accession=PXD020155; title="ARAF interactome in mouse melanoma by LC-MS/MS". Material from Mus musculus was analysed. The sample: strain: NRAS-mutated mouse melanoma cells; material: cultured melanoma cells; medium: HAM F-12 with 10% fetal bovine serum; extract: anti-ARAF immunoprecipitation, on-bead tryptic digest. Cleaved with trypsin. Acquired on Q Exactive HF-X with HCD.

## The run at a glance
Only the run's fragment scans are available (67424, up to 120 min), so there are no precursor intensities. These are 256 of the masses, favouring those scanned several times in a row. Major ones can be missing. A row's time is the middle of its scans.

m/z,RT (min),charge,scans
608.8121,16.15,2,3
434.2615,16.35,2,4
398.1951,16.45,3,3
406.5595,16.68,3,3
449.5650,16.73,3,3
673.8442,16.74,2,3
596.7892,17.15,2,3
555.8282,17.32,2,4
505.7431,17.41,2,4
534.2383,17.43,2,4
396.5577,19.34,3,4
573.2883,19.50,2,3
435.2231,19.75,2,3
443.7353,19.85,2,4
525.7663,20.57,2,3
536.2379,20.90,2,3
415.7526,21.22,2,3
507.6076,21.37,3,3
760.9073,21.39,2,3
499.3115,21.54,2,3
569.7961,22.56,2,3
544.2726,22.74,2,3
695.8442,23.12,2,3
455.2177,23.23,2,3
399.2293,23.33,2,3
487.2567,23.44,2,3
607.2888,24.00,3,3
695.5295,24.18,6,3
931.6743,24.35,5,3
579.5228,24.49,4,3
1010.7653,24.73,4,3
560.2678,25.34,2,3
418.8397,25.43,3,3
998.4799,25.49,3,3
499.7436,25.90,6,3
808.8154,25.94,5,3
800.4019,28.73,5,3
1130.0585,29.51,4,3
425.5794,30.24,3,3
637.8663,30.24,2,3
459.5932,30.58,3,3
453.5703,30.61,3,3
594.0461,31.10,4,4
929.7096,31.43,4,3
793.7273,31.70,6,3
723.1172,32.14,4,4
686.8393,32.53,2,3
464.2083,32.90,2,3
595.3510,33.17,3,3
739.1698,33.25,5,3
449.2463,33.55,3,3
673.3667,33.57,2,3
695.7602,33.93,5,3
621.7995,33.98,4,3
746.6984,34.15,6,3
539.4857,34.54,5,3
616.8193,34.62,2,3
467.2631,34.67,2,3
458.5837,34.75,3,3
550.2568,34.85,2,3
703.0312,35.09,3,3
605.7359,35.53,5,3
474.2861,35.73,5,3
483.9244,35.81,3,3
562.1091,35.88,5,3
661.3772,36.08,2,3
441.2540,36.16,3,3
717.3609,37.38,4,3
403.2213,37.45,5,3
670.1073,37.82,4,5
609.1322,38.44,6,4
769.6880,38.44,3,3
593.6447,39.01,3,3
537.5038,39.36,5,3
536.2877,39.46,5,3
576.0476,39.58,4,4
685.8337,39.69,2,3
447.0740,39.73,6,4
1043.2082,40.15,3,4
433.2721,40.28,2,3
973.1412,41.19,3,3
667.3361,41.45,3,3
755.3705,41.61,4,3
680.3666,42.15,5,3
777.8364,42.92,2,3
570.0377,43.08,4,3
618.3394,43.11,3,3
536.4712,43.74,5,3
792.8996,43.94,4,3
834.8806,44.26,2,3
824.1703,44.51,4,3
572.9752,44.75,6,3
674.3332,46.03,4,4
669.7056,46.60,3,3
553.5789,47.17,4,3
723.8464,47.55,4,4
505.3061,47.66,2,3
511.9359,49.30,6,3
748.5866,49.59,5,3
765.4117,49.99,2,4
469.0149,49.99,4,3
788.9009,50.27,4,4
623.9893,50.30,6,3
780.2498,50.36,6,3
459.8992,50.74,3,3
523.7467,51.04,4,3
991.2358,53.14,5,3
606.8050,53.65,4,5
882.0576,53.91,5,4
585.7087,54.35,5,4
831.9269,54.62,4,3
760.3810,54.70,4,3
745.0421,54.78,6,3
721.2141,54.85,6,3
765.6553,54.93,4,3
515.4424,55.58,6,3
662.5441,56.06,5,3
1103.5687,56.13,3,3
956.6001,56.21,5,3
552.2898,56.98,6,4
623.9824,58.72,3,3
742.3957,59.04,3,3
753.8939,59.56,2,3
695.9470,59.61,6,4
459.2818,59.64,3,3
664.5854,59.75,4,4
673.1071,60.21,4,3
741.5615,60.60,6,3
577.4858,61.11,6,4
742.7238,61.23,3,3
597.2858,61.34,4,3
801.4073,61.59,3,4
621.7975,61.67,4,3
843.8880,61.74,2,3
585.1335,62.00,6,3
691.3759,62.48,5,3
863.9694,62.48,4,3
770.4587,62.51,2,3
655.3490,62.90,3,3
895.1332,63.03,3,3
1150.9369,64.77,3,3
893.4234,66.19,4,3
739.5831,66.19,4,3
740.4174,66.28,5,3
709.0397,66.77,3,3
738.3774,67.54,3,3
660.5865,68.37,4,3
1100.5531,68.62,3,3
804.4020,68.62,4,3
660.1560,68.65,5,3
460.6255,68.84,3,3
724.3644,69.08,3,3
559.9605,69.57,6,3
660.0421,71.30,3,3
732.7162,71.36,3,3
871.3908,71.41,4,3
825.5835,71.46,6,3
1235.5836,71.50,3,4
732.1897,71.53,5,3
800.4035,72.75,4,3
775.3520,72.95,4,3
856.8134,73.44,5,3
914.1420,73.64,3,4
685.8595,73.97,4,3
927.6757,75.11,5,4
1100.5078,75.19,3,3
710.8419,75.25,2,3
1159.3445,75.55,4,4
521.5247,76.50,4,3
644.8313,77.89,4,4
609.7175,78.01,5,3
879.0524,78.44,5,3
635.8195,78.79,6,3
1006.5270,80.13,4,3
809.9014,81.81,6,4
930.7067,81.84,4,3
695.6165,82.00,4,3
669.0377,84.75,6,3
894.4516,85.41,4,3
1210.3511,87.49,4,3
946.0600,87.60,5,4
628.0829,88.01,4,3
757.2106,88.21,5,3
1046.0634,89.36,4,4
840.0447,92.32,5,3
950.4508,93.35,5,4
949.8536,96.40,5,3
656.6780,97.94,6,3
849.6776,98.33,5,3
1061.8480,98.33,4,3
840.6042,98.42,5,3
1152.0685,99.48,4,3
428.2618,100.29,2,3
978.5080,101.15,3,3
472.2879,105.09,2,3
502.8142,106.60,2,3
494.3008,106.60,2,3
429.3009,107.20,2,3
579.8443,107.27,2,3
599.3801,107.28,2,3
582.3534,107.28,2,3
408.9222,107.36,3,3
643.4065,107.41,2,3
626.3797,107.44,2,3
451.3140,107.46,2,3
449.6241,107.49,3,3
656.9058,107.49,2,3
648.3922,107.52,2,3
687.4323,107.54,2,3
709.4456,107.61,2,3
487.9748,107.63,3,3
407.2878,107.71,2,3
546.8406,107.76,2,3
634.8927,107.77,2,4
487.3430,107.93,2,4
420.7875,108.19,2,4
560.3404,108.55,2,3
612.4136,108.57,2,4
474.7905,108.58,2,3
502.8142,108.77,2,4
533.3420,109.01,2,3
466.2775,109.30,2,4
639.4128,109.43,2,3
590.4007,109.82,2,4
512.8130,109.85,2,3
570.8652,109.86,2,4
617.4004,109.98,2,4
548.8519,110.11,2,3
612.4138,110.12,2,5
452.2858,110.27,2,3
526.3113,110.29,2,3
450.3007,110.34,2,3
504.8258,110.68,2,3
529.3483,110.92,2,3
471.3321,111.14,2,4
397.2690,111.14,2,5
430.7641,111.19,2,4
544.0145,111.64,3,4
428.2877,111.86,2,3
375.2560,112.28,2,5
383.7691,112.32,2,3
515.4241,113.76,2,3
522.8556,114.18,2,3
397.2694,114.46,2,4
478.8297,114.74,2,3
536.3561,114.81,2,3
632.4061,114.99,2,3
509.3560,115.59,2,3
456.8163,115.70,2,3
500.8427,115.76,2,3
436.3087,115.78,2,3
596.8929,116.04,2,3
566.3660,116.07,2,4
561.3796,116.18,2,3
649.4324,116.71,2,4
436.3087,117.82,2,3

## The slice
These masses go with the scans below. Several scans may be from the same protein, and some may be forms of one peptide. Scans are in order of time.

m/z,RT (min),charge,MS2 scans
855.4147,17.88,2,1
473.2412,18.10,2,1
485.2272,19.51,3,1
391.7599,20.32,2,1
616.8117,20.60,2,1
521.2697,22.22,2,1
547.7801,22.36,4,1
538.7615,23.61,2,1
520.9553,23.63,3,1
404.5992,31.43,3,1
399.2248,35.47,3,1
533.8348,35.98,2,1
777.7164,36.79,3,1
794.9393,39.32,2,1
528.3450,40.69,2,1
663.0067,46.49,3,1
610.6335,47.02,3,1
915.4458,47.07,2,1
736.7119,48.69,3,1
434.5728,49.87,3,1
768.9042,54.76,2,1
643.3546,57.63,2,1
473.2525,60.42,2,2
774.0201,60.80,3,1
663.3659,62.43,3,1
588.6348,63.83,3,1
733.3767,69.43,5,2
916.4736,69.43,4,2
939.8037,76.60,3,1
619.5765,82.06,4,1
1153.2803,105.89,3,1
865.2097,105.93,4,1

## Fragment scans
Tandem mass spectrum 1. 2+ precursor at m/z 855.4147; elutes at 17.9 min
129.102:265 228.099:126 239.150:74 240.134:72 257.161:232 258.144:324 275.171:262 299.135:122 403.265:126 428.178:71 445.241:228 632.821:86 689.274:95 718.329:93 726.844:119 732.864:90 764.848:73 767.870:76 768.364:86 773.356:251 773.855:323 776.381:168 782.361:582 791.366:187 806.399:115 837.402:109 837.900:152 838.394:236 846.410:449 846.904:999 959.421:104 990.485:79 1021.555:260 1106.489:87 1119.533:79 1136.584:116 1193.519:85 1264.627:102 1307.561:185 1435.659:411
Suggested sequence: GTSAEQDNRFSNKQK
Est. probability: 99%
Identified fragments: y1-H2O at 129.10 | b3-H2O at 228.10 | y2-H2O at 257.16 | y2-NH3 at 258.14 | y2 at 275.17 | b4-H2O at 299.14 | y3 at 403.27 | b5-H2O at 428.18 | y10 2+ at 632.82 | b7 at 689.27 | b13 2+ at 718.33 | y12 2+ at 732.86 | y13-NH3 2+ at 767.87 | b14-H2O 2+ at 773.36 | b14-NH3 2+ at 773.86 | y13 2+ at 776.38 | b14 2+ at 782.36 | parent-H2O 2+ at 846.41 | parent-NH3 2+ at 846.90 | b9 at 959.42 | y8 at 1021.56 | b10 at 1106.49 | y9 at 1136.58 | b11 at 1193.52 | y10 at 1264.63 | b12 at 1307.56 | b13 at 1435.66

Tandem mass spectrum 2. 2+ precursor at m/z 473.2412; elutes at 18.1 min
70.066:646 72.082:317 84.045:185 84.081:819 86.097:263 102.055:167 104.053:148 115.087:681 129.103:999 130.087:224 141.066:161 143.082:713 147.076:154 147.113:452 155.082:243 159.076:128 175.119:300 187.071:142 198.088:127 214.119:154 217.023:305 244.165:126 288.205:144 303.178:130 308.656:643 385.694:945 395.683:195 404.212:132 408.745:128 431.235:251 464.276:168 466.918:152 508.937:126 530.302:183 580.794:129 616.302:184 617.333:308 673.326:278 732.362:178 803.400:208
Suggested sequence: AAADSVQQR
Est. probability: 99%
Identified fragments: immonium V at 72.08 | immonium Q-NH3 at 84.05 | a2 at 115.09 | b2 at 143.08 | y1 at 175.12 | b3 at 214.12 | y2 at 303.18 | y3 at 431.24 | y4 at 530.30 | y5 at 617.33 | y6 at 732.36 | y7 at 803.40

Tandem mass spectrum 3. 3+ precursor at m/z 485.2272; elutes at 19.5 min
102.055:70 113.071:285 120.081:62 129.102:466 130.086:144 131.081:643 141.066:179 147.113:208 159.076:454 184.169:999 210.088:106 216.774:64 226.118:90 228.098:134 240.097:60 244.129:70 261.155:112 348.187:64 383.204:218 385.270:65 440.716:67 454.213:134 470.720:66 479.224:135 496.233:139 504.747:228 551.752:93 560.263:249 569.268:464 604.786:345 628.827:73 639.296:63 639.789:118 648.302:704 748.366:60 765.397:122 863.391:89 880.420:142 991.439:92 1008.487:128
Against scan 1, the neutral mass is about 256.16 Da lighter. Shifted by that mass, divided by the ion's charge: that scan's y3 to 147.11 (y1 here), y8 to 765.40 (y6 here), y9 to 880.42 (y7 here), y10 to 1008.49 (y8 here), y10 2+ to 504.75 (y8 2+ here).
Suggested sequence: GTSAEQDNRFSNK
Est. probability: 99%
Identified fragments: immonium E at 102.06 | immonium F at 120.08 | y1-H2O at 129.10 | y1-NH3 at 130.09 | y2 2+ at 131.08 | b2-H2O at 141.07 | y1 at 147.11 | b2 at 159.08 | b3-H2O at 228.10 | y2-NH3 at 244.13 | y2 at 261.16 | y3 at 348.19 | y6 2+ at 383.20 | y7 2+ at 440.72 | parent-H2O 3+ at 479.22 | y8-NH3 2+ at 496.23 | y8 2+ at 504.75 | y9-H2O 2+ at 560.26 | y9 2+ at 569.27 | y10 2+ at 604.79 | y11-H2O 2+ at 639.30 | y11-NH3 2+ at 639.79 | y11 2+ at 648.30 | y6-NH3 at 748.37 | y6 at 765.40 | y7 at 880.42 | y8 at 1008.49

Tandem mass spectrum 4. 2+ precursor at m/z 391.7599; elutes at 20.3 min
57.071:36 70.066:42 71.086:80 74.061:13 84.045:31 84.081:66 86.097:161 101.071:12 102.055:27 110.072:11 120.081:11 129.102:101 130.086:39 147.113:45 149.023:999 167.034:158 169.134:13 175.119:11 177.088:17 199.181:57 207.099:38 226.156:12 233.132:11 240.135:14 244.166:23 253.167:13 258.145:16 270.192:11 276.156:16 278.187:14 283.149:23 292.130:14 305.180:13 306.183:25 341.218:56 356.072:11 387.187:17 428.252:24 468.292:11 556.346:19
Suggested sequence: LLKSPPK
Est. probability: 99%
Identified fragments: immonium P at 70.07 | immonium K-NH3 at 84.08 | immonium L/I at 86.10 | y1-H2O at 129.10 | y1-NH3 at 130.09 | y1 at 147.11 | a2 at 199.18 | y2-H2O at 226.16 | y2 at 244.17 | y3 at 341.22 | y4 at 428.25 | y5 at 556.35

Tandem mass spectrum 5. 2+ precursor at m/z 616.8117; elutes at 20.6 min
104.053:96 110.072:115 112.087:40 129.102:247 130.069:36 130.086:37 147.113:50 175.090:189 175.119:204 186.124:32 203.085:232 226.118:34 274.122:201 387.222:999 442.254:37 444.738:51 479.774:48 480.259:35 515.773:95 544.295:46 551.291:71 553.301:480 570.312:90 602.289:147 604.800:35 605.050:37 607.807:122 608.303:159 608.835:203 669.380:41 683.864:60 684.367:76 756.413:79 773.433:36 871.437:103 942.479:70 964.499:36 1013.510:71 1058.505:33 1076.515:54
Suggested sequence: MAAADSVQQRR
Est. probability: 99%
Identified fragments: immonium M at 104.05 | immonium R-NH3 at 112.09 | a2 at 175.09 | y1 at 175.12 | b2 at 203.09 | b3 at 274.12 | y6 2+ at 387.22 | y3-NH3 at 442.25 | y7 2+ at 444.74 | y8 2+ at 480.26 | y9 2+ at 515.77 | y10 2+ at 551.29 | y4-NH3 at 570.31 | parent-H2O 2+ at 607.81 | parent-NH3 2+ at 608.30 | y5-NH3 at 669.38 | y6-NH3 at 756.41 | y6 at 773.43 | y7-NH3 at 871.44 | y8-NH3 at 942.48 | y9-NH3 at 1013.51 | b10 at 1058.51

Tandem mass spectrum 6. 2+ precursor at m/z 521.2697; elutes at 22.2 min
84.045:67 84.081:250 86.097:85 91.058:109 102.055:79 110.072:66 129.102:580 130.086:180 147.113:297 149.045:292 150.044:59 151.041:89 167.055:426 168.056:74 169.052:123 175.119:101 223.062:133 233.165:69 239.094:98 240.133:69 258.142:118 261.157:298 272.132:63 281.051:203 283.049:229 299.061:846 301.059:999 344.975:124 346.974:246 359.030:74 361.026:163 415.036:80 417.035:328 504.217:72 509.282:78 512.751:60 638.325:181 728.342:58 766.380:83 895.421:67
Suggested sequence: [Gln->pyro-Glu]-QRQIEQEK
Est. probability: 99%
Identified fragments: a1 at 84.05 | immonium K-NH3 at 84.08 | immonium L/I at 86.10 | immonium E at 102.06 | y1-H2O at 129.10 | y1-NH3 at 130.09 | y1 at 147.11 | y2-H2O at 258.14 | b4 at 509.28 | parent-NH3 2+ at 512.75 | b5 at 638.33 | b6 at 766.38 | b7 at 895.42

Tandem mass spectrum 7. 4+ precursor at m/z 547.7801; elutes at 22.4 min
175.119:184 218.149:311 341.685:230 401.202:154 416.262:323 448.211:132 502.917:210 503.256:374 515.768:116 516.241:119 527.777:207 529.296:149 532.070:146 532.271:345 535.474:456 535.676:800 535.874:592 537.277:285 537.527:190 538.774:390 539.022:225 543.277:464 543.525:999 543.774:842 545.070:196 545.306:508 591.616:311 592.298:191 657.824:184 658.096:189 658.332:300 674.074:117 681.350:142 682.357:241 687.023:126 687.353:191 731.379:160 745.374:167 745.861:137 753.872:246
Suggested sequence: [Acetyl]-SSGAGSRRPREPPEHELQR
Est. probability: 90%
Identified fragments: y1 at 175.12 | y5 2+ at 341.69 | b8 2+ at 401.20 | y3 at 416.26 | b14 3+ at 502.92 | y8 2+ at 503.26 | b10 2+ at 527.78 | parent-H2O 4+ at 543.28 | parent-NH3 4+ at 543.53 | parent-NH3 4+ iso1 at 543.77 | y4 at 545.31 | b16 3+ at 591.62 | b11 2+ at 592.30 | y5 at 682.36 | y18 3+ at 687.02 | y18 3+ iso1 at 687.35 | b14-NH3 2+ at 745.37 | b14 2+ at 753.87

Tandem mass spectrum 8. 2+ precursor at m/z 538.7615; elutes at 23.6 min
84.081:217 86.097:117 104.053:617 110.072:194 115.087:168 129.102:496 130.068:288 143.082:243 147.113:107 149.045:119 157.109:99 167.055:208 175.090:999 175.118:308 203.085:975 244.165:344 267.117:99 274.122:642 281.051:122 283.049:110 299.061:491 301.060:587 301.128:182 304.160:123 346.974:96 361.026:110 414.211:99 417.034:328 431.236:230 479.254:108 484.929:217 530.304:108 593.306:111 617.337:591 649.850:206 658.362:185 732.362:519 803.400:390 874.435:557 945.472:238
Relative to scan 2, the neutral mass is about 131.04 Da heavier. Shared peaks include scan 2's y1, y3, y4, y5, y6 and y7. Shifted by that mass: that scan's b2 to 274.12 (b3 here).
Suggested sequence: MAAADSVQQR
Est. probability: 99%
Identified fragments: immonium M at 104.05 | AA-CO internal at 115.09 | AA internal at 143.08 | y1-H2O at 157.11 | a2 at 175.09 | y1 at 175.12 | b2 at 203.09 | b3 at 274.12 | y3-NH3 at 414.21 | y3 at 431.24 | y4 at 530.30 | y5 at 617.34 | y6 at 732.36 | y7 at 803.40 | y8 at 874.44 | y9 at 945.47

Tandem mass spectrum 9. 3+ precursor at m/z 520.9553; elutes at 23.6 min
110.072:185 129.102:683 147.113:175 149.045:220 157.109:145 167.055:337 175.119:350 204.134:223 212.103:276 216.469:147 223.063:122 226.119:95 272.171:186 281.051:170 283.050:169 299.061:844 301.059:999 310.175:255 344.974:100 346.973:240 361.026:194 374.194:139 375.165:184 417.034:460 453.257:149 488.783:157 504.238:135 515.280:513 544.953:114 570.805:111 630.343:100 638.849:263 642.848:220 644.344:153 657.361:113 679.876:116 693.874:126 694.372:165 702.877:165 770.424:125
Suggested sequence: RQPAPPREAHFVR
Est. probability: 99%
Identified fragments: immonium H at 110.07 | y1-H2O at 157.11 | y1 at 175.12 | b4 at 453.26 | parent-NH3 3+ at 515.28 | b10 2+ at 570.81 | b6-NH3 at 630.34 | y11 2+ at 638.85 | b11 2+ at 644.34 | b12 2+ at 693.87 | y12-NH3 2+ at 694.37 | y12 2+ at 702.88

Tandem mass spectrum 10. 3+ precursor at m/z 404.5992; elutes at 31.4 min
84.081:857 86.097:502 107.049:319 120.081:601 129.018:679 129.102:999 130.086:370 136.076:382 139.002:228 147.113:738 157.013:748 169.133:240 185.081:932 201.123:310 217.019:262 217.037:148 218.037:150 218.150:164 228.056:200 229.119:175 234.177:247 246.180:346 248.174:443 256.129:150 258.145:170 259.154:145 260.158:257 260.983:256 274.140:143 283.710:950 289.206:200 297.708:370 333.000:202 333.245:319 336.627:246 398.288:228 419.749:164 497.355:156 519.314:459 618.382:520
Suggested sequence: RKLPVVSSVVK
Est. probability: 99%
Identified fragments: immonium K-NH3 at 84.08 | immonium L/I at 86.10 | y1-H2O at 129.10 | y1-NH3 at 130.09 | y1 at 147.11 | y2 at 246.18 | b4 2+ at 248.17 | VSS-H2O internal at 256.13 | y5 2+ at 260.16 | VSS internal at 274.14 | b5 2+ at 297.71 | b3 at 398.29 | y5 at 519.31 | y6 at 618.38

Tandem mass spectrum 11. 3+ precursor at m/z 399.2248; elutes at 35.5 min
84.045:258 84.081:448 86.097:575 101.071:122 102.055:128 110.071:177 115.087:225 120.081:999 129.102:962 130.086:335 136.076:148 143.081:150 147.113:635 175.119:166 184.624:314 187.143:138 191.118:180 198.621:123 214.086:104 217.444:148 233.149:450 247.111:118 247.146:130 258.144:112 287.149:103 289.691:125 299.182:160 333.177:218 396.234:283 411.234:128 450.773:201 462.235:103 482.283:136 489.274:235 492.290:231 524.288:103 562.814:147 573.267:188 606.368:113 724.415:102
Suggested sequence: AARPPLQWEK
Est. probability: 99%
Identified fragments: immonium E-H2O at 84.05 | immonium K-NH3 at 84.08 | immonium L/I at 86.10 | immonium Q at 101.07 | immonium E at 102.06 | a2 at 115.09 | y1-H2O at 129.10 | y1-NH3 at 130.09 | b2 at 143.08 | y1 at 147.11 | b4 2+ at 198.62 | b5 2+ at 247.15 | y2-H2O at 258.14 | b3 at 299.18 | b4 at 396.23 | y3 at 462.24 | y9 2+ at 562.81 | y4-NH3 at 573.27 | b6 at 606.37

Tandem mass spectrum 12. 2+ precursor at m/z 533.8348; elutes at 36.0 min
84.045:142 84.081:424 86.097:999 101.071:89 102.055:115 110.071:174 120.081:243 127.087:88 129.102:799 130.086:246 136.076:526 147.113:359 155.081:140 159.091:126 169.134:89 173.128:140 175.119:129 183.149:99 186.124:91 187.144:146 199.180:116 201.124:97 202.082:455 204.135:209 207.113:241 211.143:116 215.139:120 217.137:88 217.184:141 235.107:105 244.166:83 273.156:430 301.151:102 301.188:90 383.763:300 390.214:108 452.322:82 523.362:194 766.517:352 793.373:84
Suggested sequence: SGGVPLIKAPK
Est. probability: 90%
Identified fragments: immonium K-NH3 at 84.08 | immonium L/I at 86.10 | y1-H2O at 129.10 | y1-NH3 at 130.09 | y1 at 147.11 | b3 at 202.08 | y2 at 244.17 | a4 at 273.16 | b4 at 301.15 | y7 2+ at 383.76 | PLIK internal at 452.32 | PLIKA internal at 523.36 | y7 at 766.52

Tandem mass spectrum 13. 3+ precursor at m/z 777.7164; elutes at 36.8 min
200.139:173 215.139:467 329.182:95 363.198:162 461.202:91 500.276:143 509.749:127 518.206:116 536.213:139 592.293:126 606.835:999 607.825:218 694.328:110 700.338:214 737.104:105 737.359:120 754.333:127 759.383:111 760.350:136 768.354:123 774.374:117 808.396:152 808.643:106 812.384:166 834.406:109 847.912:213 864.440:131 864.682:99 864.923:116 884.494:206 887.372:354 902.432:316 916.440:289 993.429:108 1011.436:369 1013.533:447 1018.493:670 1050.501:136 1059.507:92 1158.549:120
Suggested sequence: VESRLDSDQQHSLQAHPSTPV
Est. probability: 90%
Identified fragments: y2 at 215.14 | SLQ internal at 329.18 | y5 at 500.28 | b14 2+ at 812.38 | b15 2+ at 847.91 | b8 at 902.43 | b16 2+ at 916.44 | b19-NH3 2+ at 1050.50 | b10 at 1158.55

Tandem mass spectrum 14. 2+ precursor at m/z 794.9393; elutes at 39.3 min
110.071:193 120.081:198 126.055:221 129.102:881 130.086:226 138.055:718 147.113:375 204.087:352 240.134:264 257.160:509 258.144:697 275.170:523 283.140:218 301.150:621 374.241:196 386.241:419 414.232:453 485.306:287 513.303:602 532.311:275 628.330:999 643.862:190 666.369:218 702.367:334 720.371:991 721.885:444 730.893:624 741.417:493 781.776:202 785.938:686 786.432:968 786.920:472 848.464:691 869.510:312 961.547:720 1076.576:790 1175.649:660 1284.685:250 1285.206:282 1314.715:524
Suggested sequence: KGDIVDIKGMGTVQK
Est. probability: 99%
Identified fragments: y1-H2O at 129.10 | y1-NH3 at 130.09 | y1 at 147.11 | y2-H2O at 257.16 | y2-NH3 at 258.14 | y2 at 275.17 | b3-H2O at 283.14 | b3 at 301.15 | y3 at 374.24 | a4 at 386.24 | b4 at 414.23 | a5 at 485.31 | b5 at 513.30 | y5 at 532.31 | b6 at 628.33 | y7-H2O at 702.37 | y7 at 720.37 | b14 2+ at 721.89 | y14 2+ at 730.89 | b7 at 741.42 | parent-H2O 2+ at 785.94 | parent-NH3 2+ at 786.43 | y8 at 848.46 | b8 at 869.51 | y9 at 961.55 | y10 at 1076.58 | y11 at 1175.65 | b13 at 1314.72

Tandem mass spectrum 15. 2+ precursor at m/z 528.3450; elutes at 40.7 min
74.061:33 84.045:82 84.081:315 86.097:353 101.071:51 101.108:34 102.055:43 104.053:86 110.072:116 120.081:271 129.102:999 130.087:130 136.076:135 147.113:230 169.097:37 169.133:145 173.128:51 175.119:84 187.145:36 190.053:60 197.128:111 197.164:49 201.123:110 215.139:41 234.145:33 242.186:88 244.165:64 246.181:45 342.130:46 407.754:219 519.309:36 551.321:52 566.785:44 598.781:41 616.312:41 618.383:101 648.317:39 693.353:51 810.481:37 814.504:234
Against scan 10, the neutral mass is about 156.10 Da lighter. Recurring here: that scan's y1, y2, y5 and y6. Shifted by that mass: that scan's b3 to 242.19 (b2 here).
Suggested sequence: KLPVVSSVVK
Est. probability: 99%
Identified fragments: immonium K-NH3 at 84.08 | immonium L/I at 86.10 | a1 at 101.11 | y1-H2O at 129.10 | y1-NH3 at 130.09 | y1 at 147.11 | b2 at 242.19 | y2 at 246.18 | y8 2+ at 407.75 | y5 at 519.31 | y6 at 618.38 | y8 at 814.50

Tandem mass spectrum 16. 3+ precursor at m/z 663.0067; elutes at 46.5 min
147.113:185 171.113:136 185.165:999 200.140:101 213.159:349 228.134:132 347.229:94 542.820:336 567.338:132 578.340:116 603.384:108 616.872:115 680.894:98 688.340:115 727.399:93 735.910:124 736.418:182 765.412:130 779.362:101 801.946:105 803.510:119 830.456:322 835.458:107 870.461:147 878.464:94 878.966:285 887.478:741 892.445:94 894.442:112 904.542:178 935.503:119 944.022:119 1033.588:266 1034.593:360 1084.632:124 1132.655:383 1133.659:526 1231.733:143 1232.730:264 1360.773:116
Suggested sequence: KAPVTDPEEKLGMDDLTK
Est. probability: 90%
Identified fragments: y1 at 147.11 | b2 at 200.14 | y12 2+ at 688.34 | y7 at 779.36 | y8 at 892.45 | y16 2+ at 894.44
Looks chimeric with: VLNGNQQVVETSLKQTVK/3 at m/z 662.37, with b2 at 213.16 | y3 at 347.23 | y5 at 603.38 | y8 at 904.54 | y9 at 1033.59 | y10 at 1132.66 | y11 at 1231.73

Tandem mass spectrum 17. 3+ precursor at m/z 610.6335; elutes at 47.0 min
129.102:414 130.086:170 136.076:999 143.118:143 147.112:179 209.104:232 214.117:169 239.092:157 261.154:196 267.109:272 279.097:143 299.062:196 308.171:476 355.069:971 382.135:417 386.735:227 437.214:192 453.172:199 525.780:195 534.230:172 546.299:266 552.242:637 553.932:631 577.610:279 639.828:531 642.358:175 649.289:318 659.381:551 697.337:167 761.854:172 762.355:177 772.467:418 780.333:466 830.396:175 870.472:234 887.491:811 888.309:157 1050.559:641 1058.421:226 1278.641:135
Suggested sequence: VAHEDPMYDIIRENK
Est. probability: 99%
Identified fragments: y1-H2O at 129.10 | y1-NH3 at 130.09 | immonium Y at 136.08 | a2 at 143.12 | y1 at 147.11 | AH internal at 209.10 | y2 at 261.15 | HE internal at 267.11 | YD internal at 279.10 | b3 at 308.17 | HED internal at 382.14 | y6 2+ at 386.74 | b4 at 437.21 | AHED internal at 453.17 | y8 2+ at 525.78 | b5-H2O at 534.23 | y4 at 546.30 | b5 at 552.24 | y13 3+ at 553.93 | y14 3+ at 577.61 | y10 2+ at 639.83 | y5-NH3 at 642.36 | b6 at 649.29 | y5 at 659.38 | y11 2+ at 697.34 | y12 2+ at 761.85 | y12 2+ iso1 at 762.36 | y6 at 772.47 | b7 at 780.33 | y13 2+ at 830.40 | y7-NH3 at 870.47 | y7 at 887.49 | y8 at 1050.56 | b9 at 1058.42 | y10 at 1278.64

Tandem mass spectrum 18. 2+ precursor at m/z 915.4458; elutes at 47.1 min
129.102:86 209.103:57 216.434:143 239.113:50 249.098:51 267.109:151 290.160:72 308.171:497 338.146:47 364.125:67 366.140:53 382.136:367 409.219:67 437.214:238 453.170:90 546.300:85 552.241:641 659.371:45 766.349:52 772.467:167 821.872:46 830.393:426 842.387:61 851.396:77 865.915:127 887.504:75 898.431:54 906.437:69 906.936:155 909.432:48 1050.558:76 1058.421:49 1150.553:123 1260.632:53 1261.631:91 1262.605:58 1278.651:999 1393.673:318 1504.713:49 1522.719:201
Same neutral mass as scan 17, in a different charge state and at about the same time. The peaks in common include that scan's b4, b5, b9, y4, y6, y8, y10 and y13 2+.
Suggested sequence: VAHEDPMYDIIRENK
Est. probability: 99%
Identified fragments: y1-H2O at 129.10 | AH internal at 209.10 | HE-CO internal at 239.11 | HE-H2O internal at 249.10 | HE internal at 267.11 | b3-H2O at 290.16 | b3 at 308.17 | AHE internal at 338.15 | HED-H2O internal at 364.13 | HED internal at 382.14 | a4 at 409.22 | b4 at 437.21 | AHED internal at 453.17 | y4 at 546.30 | b5 at 552.24 | y6 at 772.47 | y13-NH3 2+ at 821.87 | y13 2+ at 830.39 | b14 2+ at 842.39 | y14 2+ at 865.92 | parent-H2O 2+ at 906.44 | parent-NH3 2+ at 906.94 | y8 at 1050.56 | b9 at 1058.42 | y10-H2O at 1260.63 | y10-NH3 at 1261.63 | y10 at 1278.65 | y11 at 1393.67 | y12-H2O at 1504.71 | y12 at 1522.72

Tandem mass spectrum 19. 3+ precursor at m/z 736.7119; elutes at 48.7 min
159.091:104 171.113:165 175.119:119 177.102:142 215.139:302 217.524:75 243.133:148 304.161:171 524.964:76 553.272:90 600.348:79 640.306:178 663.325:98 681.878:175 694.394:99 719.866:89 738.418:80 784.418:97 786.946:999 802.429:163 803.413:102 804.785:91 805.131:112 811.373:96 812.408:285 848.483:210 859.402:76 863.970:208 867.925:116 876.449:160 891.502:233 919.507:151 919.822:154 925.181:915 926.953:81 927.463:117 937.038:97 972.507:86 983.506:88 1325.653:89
Suggested sequence: EILTQGQLNSTSGVNKESFR
Est. probability: 90%
Identified fragments: y1 at 175.12 | a2 at 215.14 | b2 at 243.13 | y12 2+ at 663.33 | y13 2+ at 719.87 | y15-H2O 2+ at 803.41 | y15 2+ at 812.41 | y16-NH3 2+ at 867.93 | y16 2+ at 876.45 | y17 2+ at 926.95 | y17 2+ iso1 at 927.46 | y18 2+ at 983.51 | y12 at 1325.65

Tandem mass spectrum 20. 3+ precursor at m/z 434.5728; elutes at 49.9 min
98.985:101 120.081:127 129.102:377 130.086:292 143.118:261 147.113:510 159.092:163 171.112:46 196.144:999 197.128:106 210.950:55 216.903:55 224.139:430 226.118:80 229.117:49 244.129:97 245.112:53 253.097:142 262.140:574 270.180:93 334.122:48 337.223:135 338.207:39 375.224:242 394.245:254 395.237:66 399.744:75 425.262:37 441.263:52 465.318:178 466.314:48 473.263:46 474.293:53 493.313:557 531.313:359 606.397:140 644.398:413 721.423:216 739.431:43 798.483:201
Suggested sequence: GLWM[Oxidation]PLGREVK
Est. probability: 99%
Identified fragments: y1-H2O at 129.10 | y1-NH3 at 130.09 | a2 at 143.12 | y1 at 147.11 | immonium W at 159.09 | b2 at 171.11 | y3 at 375.22 | y7 2+ at 399.74 | y8-CH4SO 2+ at 441.26 | y8 2+ at 473.26 | y7 at 798.48

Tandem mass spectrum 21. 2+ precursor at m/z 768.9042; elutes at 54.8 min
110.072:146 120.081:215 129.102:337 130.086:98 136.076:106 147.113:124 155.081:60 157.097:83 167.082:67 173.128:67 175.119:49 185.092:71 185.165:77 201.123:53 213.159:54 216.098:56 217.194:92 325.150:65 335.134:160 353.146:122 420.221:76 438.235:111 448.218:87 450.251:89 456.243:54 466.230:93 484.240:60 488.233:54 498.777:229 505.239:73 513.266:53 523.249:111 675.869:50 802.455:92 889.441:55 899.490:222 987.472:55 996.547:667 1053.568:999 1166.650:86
Suggested sequence: EGPSLGPPPAASTLSR
Est. probability: 90%
Identified fragments: GP internal at 155.08 | PS-CO internal at 157.10 | PS-H2O internal at 167.08 | SL-CO internal at 173.13 | y1 at 175.12 | PS internal at 185.09 | SL internal at 201.12 | b4-H2O at 353.15 | y9 2+ at 450.25 | a5 at 456.24 | b5-H2O at 466.23 | b5 at 484.24 | y10 2+ at 498.78 | b6-H2O at 523.25 | y14 2+ at 675.87 | y9 at 899.49 | y10 at 996.55 | y11 at 1053.57 | y12 at 1166.65

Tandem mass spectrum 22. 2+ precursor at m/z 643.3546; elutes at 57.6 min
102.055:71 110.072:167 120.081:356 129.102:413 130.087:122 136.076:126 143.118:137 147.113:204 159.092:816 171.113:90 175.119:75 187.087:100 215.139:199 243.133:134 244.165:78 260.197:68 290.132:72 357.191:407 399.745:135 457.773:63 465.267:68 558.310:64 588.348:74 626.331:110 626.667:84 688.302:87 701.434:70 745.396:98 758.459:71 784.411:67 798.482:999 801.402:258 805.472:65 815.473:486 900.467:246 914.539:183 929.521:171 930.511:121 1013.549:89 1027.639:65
Relative to scan 20, this peptide measures about 16.00 Da lighter. Recurring here: that scan's b2, y1, y7 and y7 2+. Shifted by that mass, divided by the ion's charge: that scan's y8 2+ to 465.27.
Suggested sequence: GLWMPLGREVK
Est. probability: 90%
Identified fragments: immonium E at 102.06 | y1-H2O at 129.10 | y1-NH3 at 130.09 | a2 at 143.12 | y1 at 147.11 | immonium W at 159.09 | b2 at 171.11 | b3 at 357.19 | y7 2+ at 399.75 | y8 2+ at 465.27 | y9 2+ at 558.31 | y5 at 588.35 | y6 at 701.43 | y7 at 798.48 | y8 at 929.52
Looks chimeric with: KSDIDEIVLVGGSTRIPK/3 at m/z 643.03, with y2 at 244.17 | b7 at 801.40 | y8 at 815.47 | b8 at 900.47 | y9 at 914.54 | b9 at 1013.55

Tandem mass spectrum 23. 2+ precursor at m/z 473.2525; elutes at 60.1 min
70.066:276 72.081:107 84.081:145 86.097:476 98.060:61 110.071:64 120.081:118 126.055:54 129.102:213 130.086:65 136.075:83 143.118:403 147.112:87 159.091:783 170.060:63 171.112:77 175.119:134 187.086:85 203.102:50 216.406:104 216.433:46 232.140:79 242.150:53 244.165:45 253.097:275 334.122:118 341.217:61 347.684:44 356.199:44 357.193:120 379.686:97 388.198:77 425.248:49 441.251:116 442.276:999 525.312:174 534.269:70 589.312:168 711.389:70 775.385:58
Relative to scan 22, this peptide measures about 340.20 Da lighter. Shared peaks include that scan's b2 and b3. Shifted by that mass, divided by the ion's charge: scan 22's y8 to 589.31 (y5 here), y9 2+ to 388.20 (y6 2+ here).
Suggested sequence: GLWM[Oxidation]PLGR
Est. probability: 99%
Identified fragments: immonium P at 70.07 | immonium L/I at 86.10 | a2 at 143.12 | immonium W at 159.09 | b2 at 171.11 | y1 at 175.12 | y2 at 232.14 | WM[Oxidation] internal at 334.12 | y6-CH4SO 2+ at 356.20 | b3 at 357.19 | y6-NH3 2+ at 379.69 | y6 2+ at 388.20 | y4-NH3 at 425.25 | parent-CH4SO 2+ at 441.25 | y4 at 442.28 | y5-CH4SO at 525.31 | y5 at 589.31 | y6-CH4SO at 711.39 | y6 at 775.39

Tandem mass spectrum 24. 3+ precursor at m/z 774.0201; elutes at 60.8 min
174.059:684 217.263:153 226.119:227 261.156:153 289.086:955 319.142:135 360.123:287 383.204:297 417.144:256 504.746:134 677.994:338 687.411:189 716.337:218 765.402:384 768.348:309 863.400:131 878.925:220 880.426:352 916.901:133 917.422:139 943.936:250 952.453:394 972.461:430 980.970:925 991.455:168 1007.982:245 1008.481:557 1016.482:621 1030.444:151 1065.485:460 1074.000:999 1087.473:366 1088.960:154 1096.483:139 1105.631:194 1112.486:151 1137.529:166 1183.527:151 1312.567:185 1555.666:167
Relative to scan 3, this peptide measures about 866.38 Da heavier. Shared peaks include that scan's y2, y6, y6 2+, y7, y8 and y8 2+.
Suggested sequence: [Acetyl]-MDAGFFRGTSAEQDNRFSNK
Est. probability: 99%
Identified fragments: b1 at 174.06 | y2 at 261.16 | b2 at 289.09 | b3 at 360.12 | y6 2+ at 383.20 | b4 at 417.14 | y8 2+ at 504.75 | y18 3+ at 677.99 | y19 3+ at 716.34 | y6 at 765.40 | parent-NH3 3+ at 768.35 | y7-NH3 at 863.40 | y15 2+ at 878.93 | y7 at 880.43 | y16-NH3 2+ at 943.94 | y16 2+ at 952.45 | y17-NH3 2+ at 972.46 | y17 2+ at 980.97 | y8-NH3 at 991.46 | y18-NH3 2+ at 1007.98 | y8 at 1008.48 | y18 2+ at 1016.48 | b18 2+ at 1030.44 | y19-NH3 2+ at 1065.49 | y19 2+ at 1074.00 | b19 2+ at 1087.47 | b10 at 1112.49 | y9 at 1137.53 | b11 at 1183.53 | b12 at 1312.57 | b14 at 1555.67

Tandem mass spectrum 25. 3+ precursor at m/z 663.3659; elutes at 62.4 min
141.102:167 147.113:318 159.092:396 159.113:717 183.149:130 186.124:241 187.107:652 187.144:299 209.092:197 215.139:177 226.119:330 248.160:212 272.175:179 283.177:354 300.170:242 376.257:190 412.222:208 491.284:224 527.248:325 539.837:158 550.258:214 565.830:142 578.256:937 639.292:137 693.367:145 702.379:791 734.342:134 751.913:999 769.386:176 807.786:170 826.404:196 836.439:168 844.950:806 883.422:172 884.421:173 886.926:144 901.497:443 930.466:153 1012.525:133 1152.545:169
Suggested sequence: SVLWVSADGLRVVDDKTK
Est. probability: 99%
Identified fragments: y1 at 147.11 | immonium W at 159.09 | a2 at 159.11 | b2 at 187.11 | y2 at 248.16 | LW-CO internal at 272.18 | LW internal at 300.17 | y3 at 376.26 | y4 at 491.28 | y10 2+ at 565.83 | y13-H2O 2+ at 693.37 | y13 2+ at 702.38 | y14 2+ at 751.91 | y15-NH3 2+ at 836.44 | y15 2+ at 844.95 | y16 2+ at 901.50

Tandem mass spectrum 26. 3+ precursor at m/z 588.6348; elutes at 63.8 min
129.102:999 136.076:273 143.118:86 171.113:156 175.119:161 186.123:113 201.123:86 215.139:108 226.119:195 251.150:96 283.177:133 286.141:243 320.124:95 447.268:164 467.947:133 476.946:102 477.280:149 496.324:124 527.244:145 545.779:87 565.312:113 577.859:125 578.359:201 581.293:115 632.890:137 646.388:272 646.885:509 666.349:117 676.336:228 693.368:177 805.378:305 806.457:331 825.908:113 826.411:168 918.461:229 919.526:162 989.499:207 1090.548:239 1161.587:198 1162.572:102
Suggested sequence: IGDFGLATALENDGKSR
Est. probability: 99%
Identified fragments: a2 at 143.12 | b2 at 171.11 | y1 at 175.12 | b3 at 286.14 | GDF internal at 320.12 | y4 at 447.27 | y10 2+ at 545.78 | y11 2+ at 581.29 | y13 2+ at 666.35 | y6 at 676.34 | y7 at 805.38 | y16 2+ at 825.91 | y16 2+ iso1 at 826.41 | y8 at 918.46 | y9 at 989.50 | y10 at 1090.55 | y11 at 1161.59

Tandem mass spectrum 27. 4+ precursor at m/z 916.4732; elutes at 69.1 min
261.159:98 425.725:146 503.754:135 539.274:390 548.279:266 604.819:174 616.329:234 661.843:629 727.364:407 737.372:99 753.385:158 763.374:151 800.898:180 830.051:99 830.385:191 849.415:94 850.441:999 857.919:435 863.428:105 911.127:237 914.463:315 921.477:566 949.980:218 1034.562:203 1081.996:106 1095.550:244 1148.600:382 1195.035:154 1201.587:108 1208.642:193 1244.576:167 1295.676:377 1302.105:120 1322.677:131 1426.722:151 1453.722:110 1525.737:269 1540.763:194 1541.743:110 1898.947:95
Suggested sequence: MKEIAEAYLGHPVTNAVITVPAYFNDSQRQATK
Est. probability: 60%
Identified fragments: b12-H2O 2+ at 661.84 | y13 2+ at 763.37 | b16 2+ at 863.43 | b12-H2O at 1322.68 | y13 at 1525.74 | b14 at 1540.76
Looks chimeric with: NRHSLEISSALNMFNIAPHGPDISK/3 at m/z 916.80, with y6 at 616.33 | b6 at 737.37 | y7 at 753.39 | y8 at 850.44 | y9 at 921.48 | y10 at 1034.56 | b10 at 1095.55 | y11 at 1148.60 | b11 at 1208.64 | y12 at 1295.68 | y13 at 1426.72 | b13 at 1453.72 | b17 at 1898.95

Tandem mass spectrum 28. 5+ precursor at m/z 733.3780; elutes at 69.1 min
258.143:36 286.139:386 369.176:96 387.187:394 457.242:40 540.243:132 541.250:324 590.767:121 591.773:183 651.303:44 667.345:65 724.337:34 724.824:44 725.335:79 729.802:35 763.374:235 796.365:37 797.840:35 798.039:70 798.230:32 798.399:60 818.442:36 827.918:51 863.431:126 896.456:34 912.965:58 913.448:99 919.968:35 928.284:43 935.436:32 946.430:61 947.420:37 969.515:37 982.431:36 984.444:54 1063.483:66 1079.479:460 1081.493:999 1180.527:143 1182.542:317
Suggested sequence: MKEIAEAYLGHPVTNAVITVPAYFNDSQRQATK
Est. probability: 60%
Identified fragments: y13 2+ at 763.37 | y7 at 818.44 | b15 2+ at 827.92 | b16 2+ at 863.43 | b17 2+ at 912.97 | y16 2+ at 919.97 | b18 2+ at 969.52

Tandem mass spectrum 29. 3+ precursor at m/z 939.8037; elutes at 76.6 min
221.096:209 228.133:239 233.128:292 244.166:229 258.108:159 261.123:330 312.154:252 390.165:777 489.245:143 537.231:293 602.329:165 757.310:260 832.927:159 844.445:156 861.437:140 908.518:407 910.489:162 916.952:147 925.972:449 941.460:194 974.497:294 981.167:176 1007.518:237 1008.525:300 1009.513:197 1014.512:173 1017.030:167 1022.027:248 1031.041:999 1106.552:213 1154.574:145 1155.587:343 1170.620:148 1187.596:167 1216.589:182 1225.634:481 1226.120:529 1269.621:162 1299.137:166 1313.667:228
Suggested sequence: EAHFVRTNGKEPELLEPIPYEFMA
Est. probability: 90%
Identified fragments: y2 at 221.10 | PYE internal at 390.17 | PYEF internal at 537.23 | y6 at 757.31 | b15 2+ at 861.44 | b16-H2O 2+ at 916.95 | b16 2+ at 925.97 | b17 2+ at 974.50 | b18-H2O 2+ at 1022.03 | b18 2+ at 1031.04 | b21 2+ at 1225.63 | b11 at 1269.62 | b22 2+ at 1299.14

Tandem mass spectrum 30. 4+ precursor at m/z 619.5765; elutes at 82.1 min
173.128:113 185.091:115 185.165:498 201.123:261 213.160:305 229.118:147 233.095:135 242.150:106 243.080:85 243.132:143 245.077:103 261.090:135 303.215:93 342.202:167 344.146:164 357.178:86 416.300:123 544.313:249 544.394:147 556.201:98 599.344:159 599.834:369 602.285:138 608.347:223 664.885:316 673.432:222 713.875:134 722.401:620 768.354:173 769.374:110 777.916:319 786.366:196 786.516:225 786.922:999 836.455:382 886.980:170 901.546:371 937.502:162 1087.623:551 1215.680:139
Suggested sequence: VLEMETTVEDLQWDIEKLRK
Est. probability: 99%
Identified fragments: TV-CO internal at 173.13 | a2 at 185.17 | TV internal at 201.12 | b2 at 213.16 | VE internal at 229.12 | EM-CO internal at 233.10 | LQ internal at 242.15 | EM-H2O internal at 243.08 | LE internal at 243.13 | ED internal at 245.08 | EM internal at 261.09 | y2 at 303.22 | b3 at 342.20 | VED internal at 344.15 | DLQ internal at 357.18 | y3 at 416.30 | y8 2+ at 544.31 | y4 at 544.39 | y9-H2O 2+ at 599.34 | y9-NH3 2+ at 599.83 | b5 at 602.29 | y9 2+ at 608.35 | y10 2+ at 664.89 | y5 at 673.43 | y11 2+ at 722.40 | y12-H2O 2+ at 777.92 | b7-H2O at 786.37 | y6 at 786.52 | y12 2+ at 786.92 | y13 2+ at 836.46 | y14 2+ at 886.98 | y7 at 901.55 | y15 2+ at 937.50 | y8 at 1087.62 | y9 at 1215.68

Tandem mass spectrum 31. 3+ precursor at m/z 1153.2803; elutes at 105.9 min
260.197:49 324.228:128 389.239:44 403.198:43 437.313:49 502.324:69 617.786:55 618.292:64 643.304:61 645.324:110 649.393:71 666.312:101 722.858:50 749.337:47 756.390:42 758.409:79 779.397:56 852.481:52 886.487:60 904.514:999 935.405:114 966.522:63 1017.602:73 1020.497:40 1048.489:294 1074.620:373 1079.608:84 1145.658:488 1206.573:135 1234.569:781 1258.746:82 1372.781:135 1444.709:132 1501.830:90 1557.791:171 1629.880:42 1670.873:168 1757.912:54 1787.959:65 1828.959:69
Suggested sequence: NAREFMGELWPLLLSAQENIAGIPSAFLELK
Est. probability: 99%
Identified fragments: y2 at 260.20 | PLL internal at 324.23 | y3 at 389.24 | PSAF internal at 403.20 | PLLL internal at 437.31 | y4 at 502.32 | b10 2+ at 617.79 | b5 at 618.29 | PSAFLE internal at 645.32 | y5 at 649.39 | b11 2+ at 666.31 | b12 2+ at 722.86 | b6 at 749.34 | b13 2+ at 779.40 | y8 at 904.51 | b8 at 935.41 | y9 at 1017.60 | a9 at 1020.50 | b9 at 1048.49 | y10 at 1074.62 | y11 at 1145.66 | a10 at 1206.57 | b10 at 1234.57 | y12 at 1258.75 | y13 at 1372.78 | b12 at 1444.71 | y14 at 1501.83 | b13 at 1557.79 | y15 at 1629.88 | b14 at 1670.87 | b15 at 1757.91 | y17 at 1787.96 | b16 at 1828.96

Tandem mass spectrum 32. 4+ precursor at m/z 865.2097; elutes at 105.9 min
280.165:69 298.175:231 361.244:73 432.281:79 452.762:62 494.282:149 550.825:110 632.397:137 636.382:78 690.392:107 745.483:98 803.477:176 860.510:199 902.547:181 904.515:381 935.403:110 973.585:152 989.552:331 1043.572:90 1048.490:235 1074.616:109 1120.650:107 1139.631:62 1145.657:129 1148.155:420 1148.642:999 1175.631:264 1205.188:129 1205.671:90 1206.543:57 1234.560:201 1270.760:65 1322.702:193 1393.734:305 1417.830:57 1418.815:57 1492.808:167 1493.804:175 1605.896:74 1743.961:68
The same neutral mass as scan 31, at another charge and at about the same time. Recurring here: scan 31's b8, b9, b10, y8, y10 and y11.
Suggested sequence: NAREFMGELWPLLLSAQENIAGIPSAFLELK
Est. probability: 60%
Identified fragments: y8 2+ at 452.76 | y8 at 904.52 | b8 at 935.40 | b9 at 1048.49 | y10 at 1074.62 | y11 at 1145.66 | y22 2+ at 1205.67 | b10 at 1234.56
Looks chimeric with: SPLPLTLQHLVAFWEDISLATIK/3 at m/z 864.82, with b3 at 298.18 | y3 at 361.24 | y4 at 432.28 | y6 at 632.40 | y7 at 745.48 | y8 at 860.51 | y9 at 989.55 | y10 at 1175.63 | b12 at 1270.76 | y11 at 1322.70 | y12 at 1393.73 | y13 at 1492.81 | y14 at 1605.90

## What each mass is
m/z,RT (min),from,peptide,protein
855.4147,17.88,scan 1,GTSAEQDNRFSNKQK,Srrm1
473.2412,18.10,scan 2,AAADSVQQR,Srrm1
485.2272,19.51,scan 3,GTSAEQDNRFSNK,Srrm1
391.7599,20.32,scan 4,LLKSPPK,Eif2ak2
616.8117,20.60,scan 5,MAAADSVQQRR,Srrm1
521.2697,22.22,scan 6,[Gln->pyro-Glu]-QRQIEQEK,Srrm1
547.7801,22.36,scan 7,[Acetyl]-SSGAGSRRPREPPEHELQR,rp9
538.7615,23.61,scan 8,MAAADSVQQR,Srrm1
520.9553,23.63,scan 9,RQPAPPREAHFVR,Rpl21
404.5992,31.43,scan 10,RKLPVVSSVVK,Zc3h14
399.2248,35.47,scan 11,AARPPLQWEK,Plekhg3
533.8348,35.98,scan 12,SGGVPLIKAPK,Rsbn1
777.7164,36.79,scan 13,VESRLDSDQQHSLQAHPSTPV,Rsbn1
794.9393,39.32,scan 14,KGDIVDIKGMGTVQK,Rpl21
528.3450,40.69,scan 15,KLPVVSSVVK,Zc3h14
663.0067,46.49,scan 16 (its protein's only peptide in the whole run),KAPVTDPEEKLGMDDLTK,Pds5b (rests on one peptide)
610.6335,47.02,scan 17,VAHEDPMYDIIRENK,rp9
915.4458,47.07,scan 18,VAHEDPMYDIIRENK,rp9
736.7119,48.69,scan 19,EILTQGQLNSTSGVNKESFR,Rsbn1
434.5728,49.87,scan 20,GLWM[Oxidation]PLGREVK,rp9
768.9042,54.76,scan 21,EGPSLGPPPAASTLSR,Rnf40
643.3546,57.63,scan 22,GLWMPLGREVK,rp9
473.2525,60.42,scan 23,GLWM[Oxidation]PLGR,rp9
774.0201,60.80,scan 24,[Acetyl]-MDAGFFRGTSAEQDNRFSNK,Srrm1
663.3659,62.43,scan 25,SVLWVSADGLRVVDDKTK,Numbl
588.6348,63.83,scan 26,IGDFGLATALENDGKSR,Eif2ak2
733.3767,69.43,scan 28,MKEIAEAYLGHPVTNAVITVPAYFNDSQRQATK (uncertain),"Hspa1a (or a close relative), if the peptide is right"
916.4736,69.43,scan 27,MKEIAEAYLGHPVTNAVITVPAYFNDSQRQATK (uncertain),"Hspa1a (or a close relative), if the peptide is right"
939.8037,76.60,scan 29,EAHFVRTNGKEPELLEPIPYEFMA,Rpl21
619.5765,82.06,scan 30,VLEMETTVEDLQWDIEKLRK,Rnf40
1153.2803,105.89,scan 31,NAREFMGELWPLLLSAQENIAGIPSAFLELK,Srrm1
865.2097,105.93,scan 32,NAREFMGELWPLLLSAQENIAGIPSAFLELK (uncertain),"Srrm1, if the peptide is right"

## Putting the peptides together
- Scans 1, 2, 3, 5, 6, 8, 24 and 31: 8 peptides of Serine/arginine repetitive matrix protein 1 (Srrm1, Q52KI8). These scans cover residues 1-22, 97-127, 133-140 and 471-481 of its 946 residues. Scan 32 may belong here too.
- Scans 4 and 26: 2 peptides of Interferon-induced, double-stranded RNA-activated protein kinase (Eif2ak2, Q03963). These scans cover residues 160-166 and 392-408 of its 515 residues.
- Scans 7, 17, 18, 20, 22 and 23: 4 peptides of Retinitis pigmentosa 9 protein homolog (rp9, P97762). These scans cover residues 2-20, 83-93 and 127-141 of its 213 residues.
- Scans 9, 14 and 29: 3 peptides of Large ribosomal subunit protein eL21 (Rpl21, O09167). These scans cover residues 36-50 and 130-160 of its 160 residues.
- Scans 10 and 15: 2 peptides of Zinc finger CCCH domain-containing protein 14 (Zc3h14, Q8BJ05). These scans cover residues 294-304 of its 735 residues.
- Scans 12, 13 and 19: 3 peptides of Lysine-specific demethylase 9 (Rsbn1, Q80T69). These scans cover residues 223-233, 291-310 and 775-795 of its 795 residues.
- Scans 21 and 30: 2 peptides of E3 ubiquitin-protein ligase BRE1B (Rnf40, Q3U319). These scans cover residues 272-291 and 618-633 of its 1001 residues.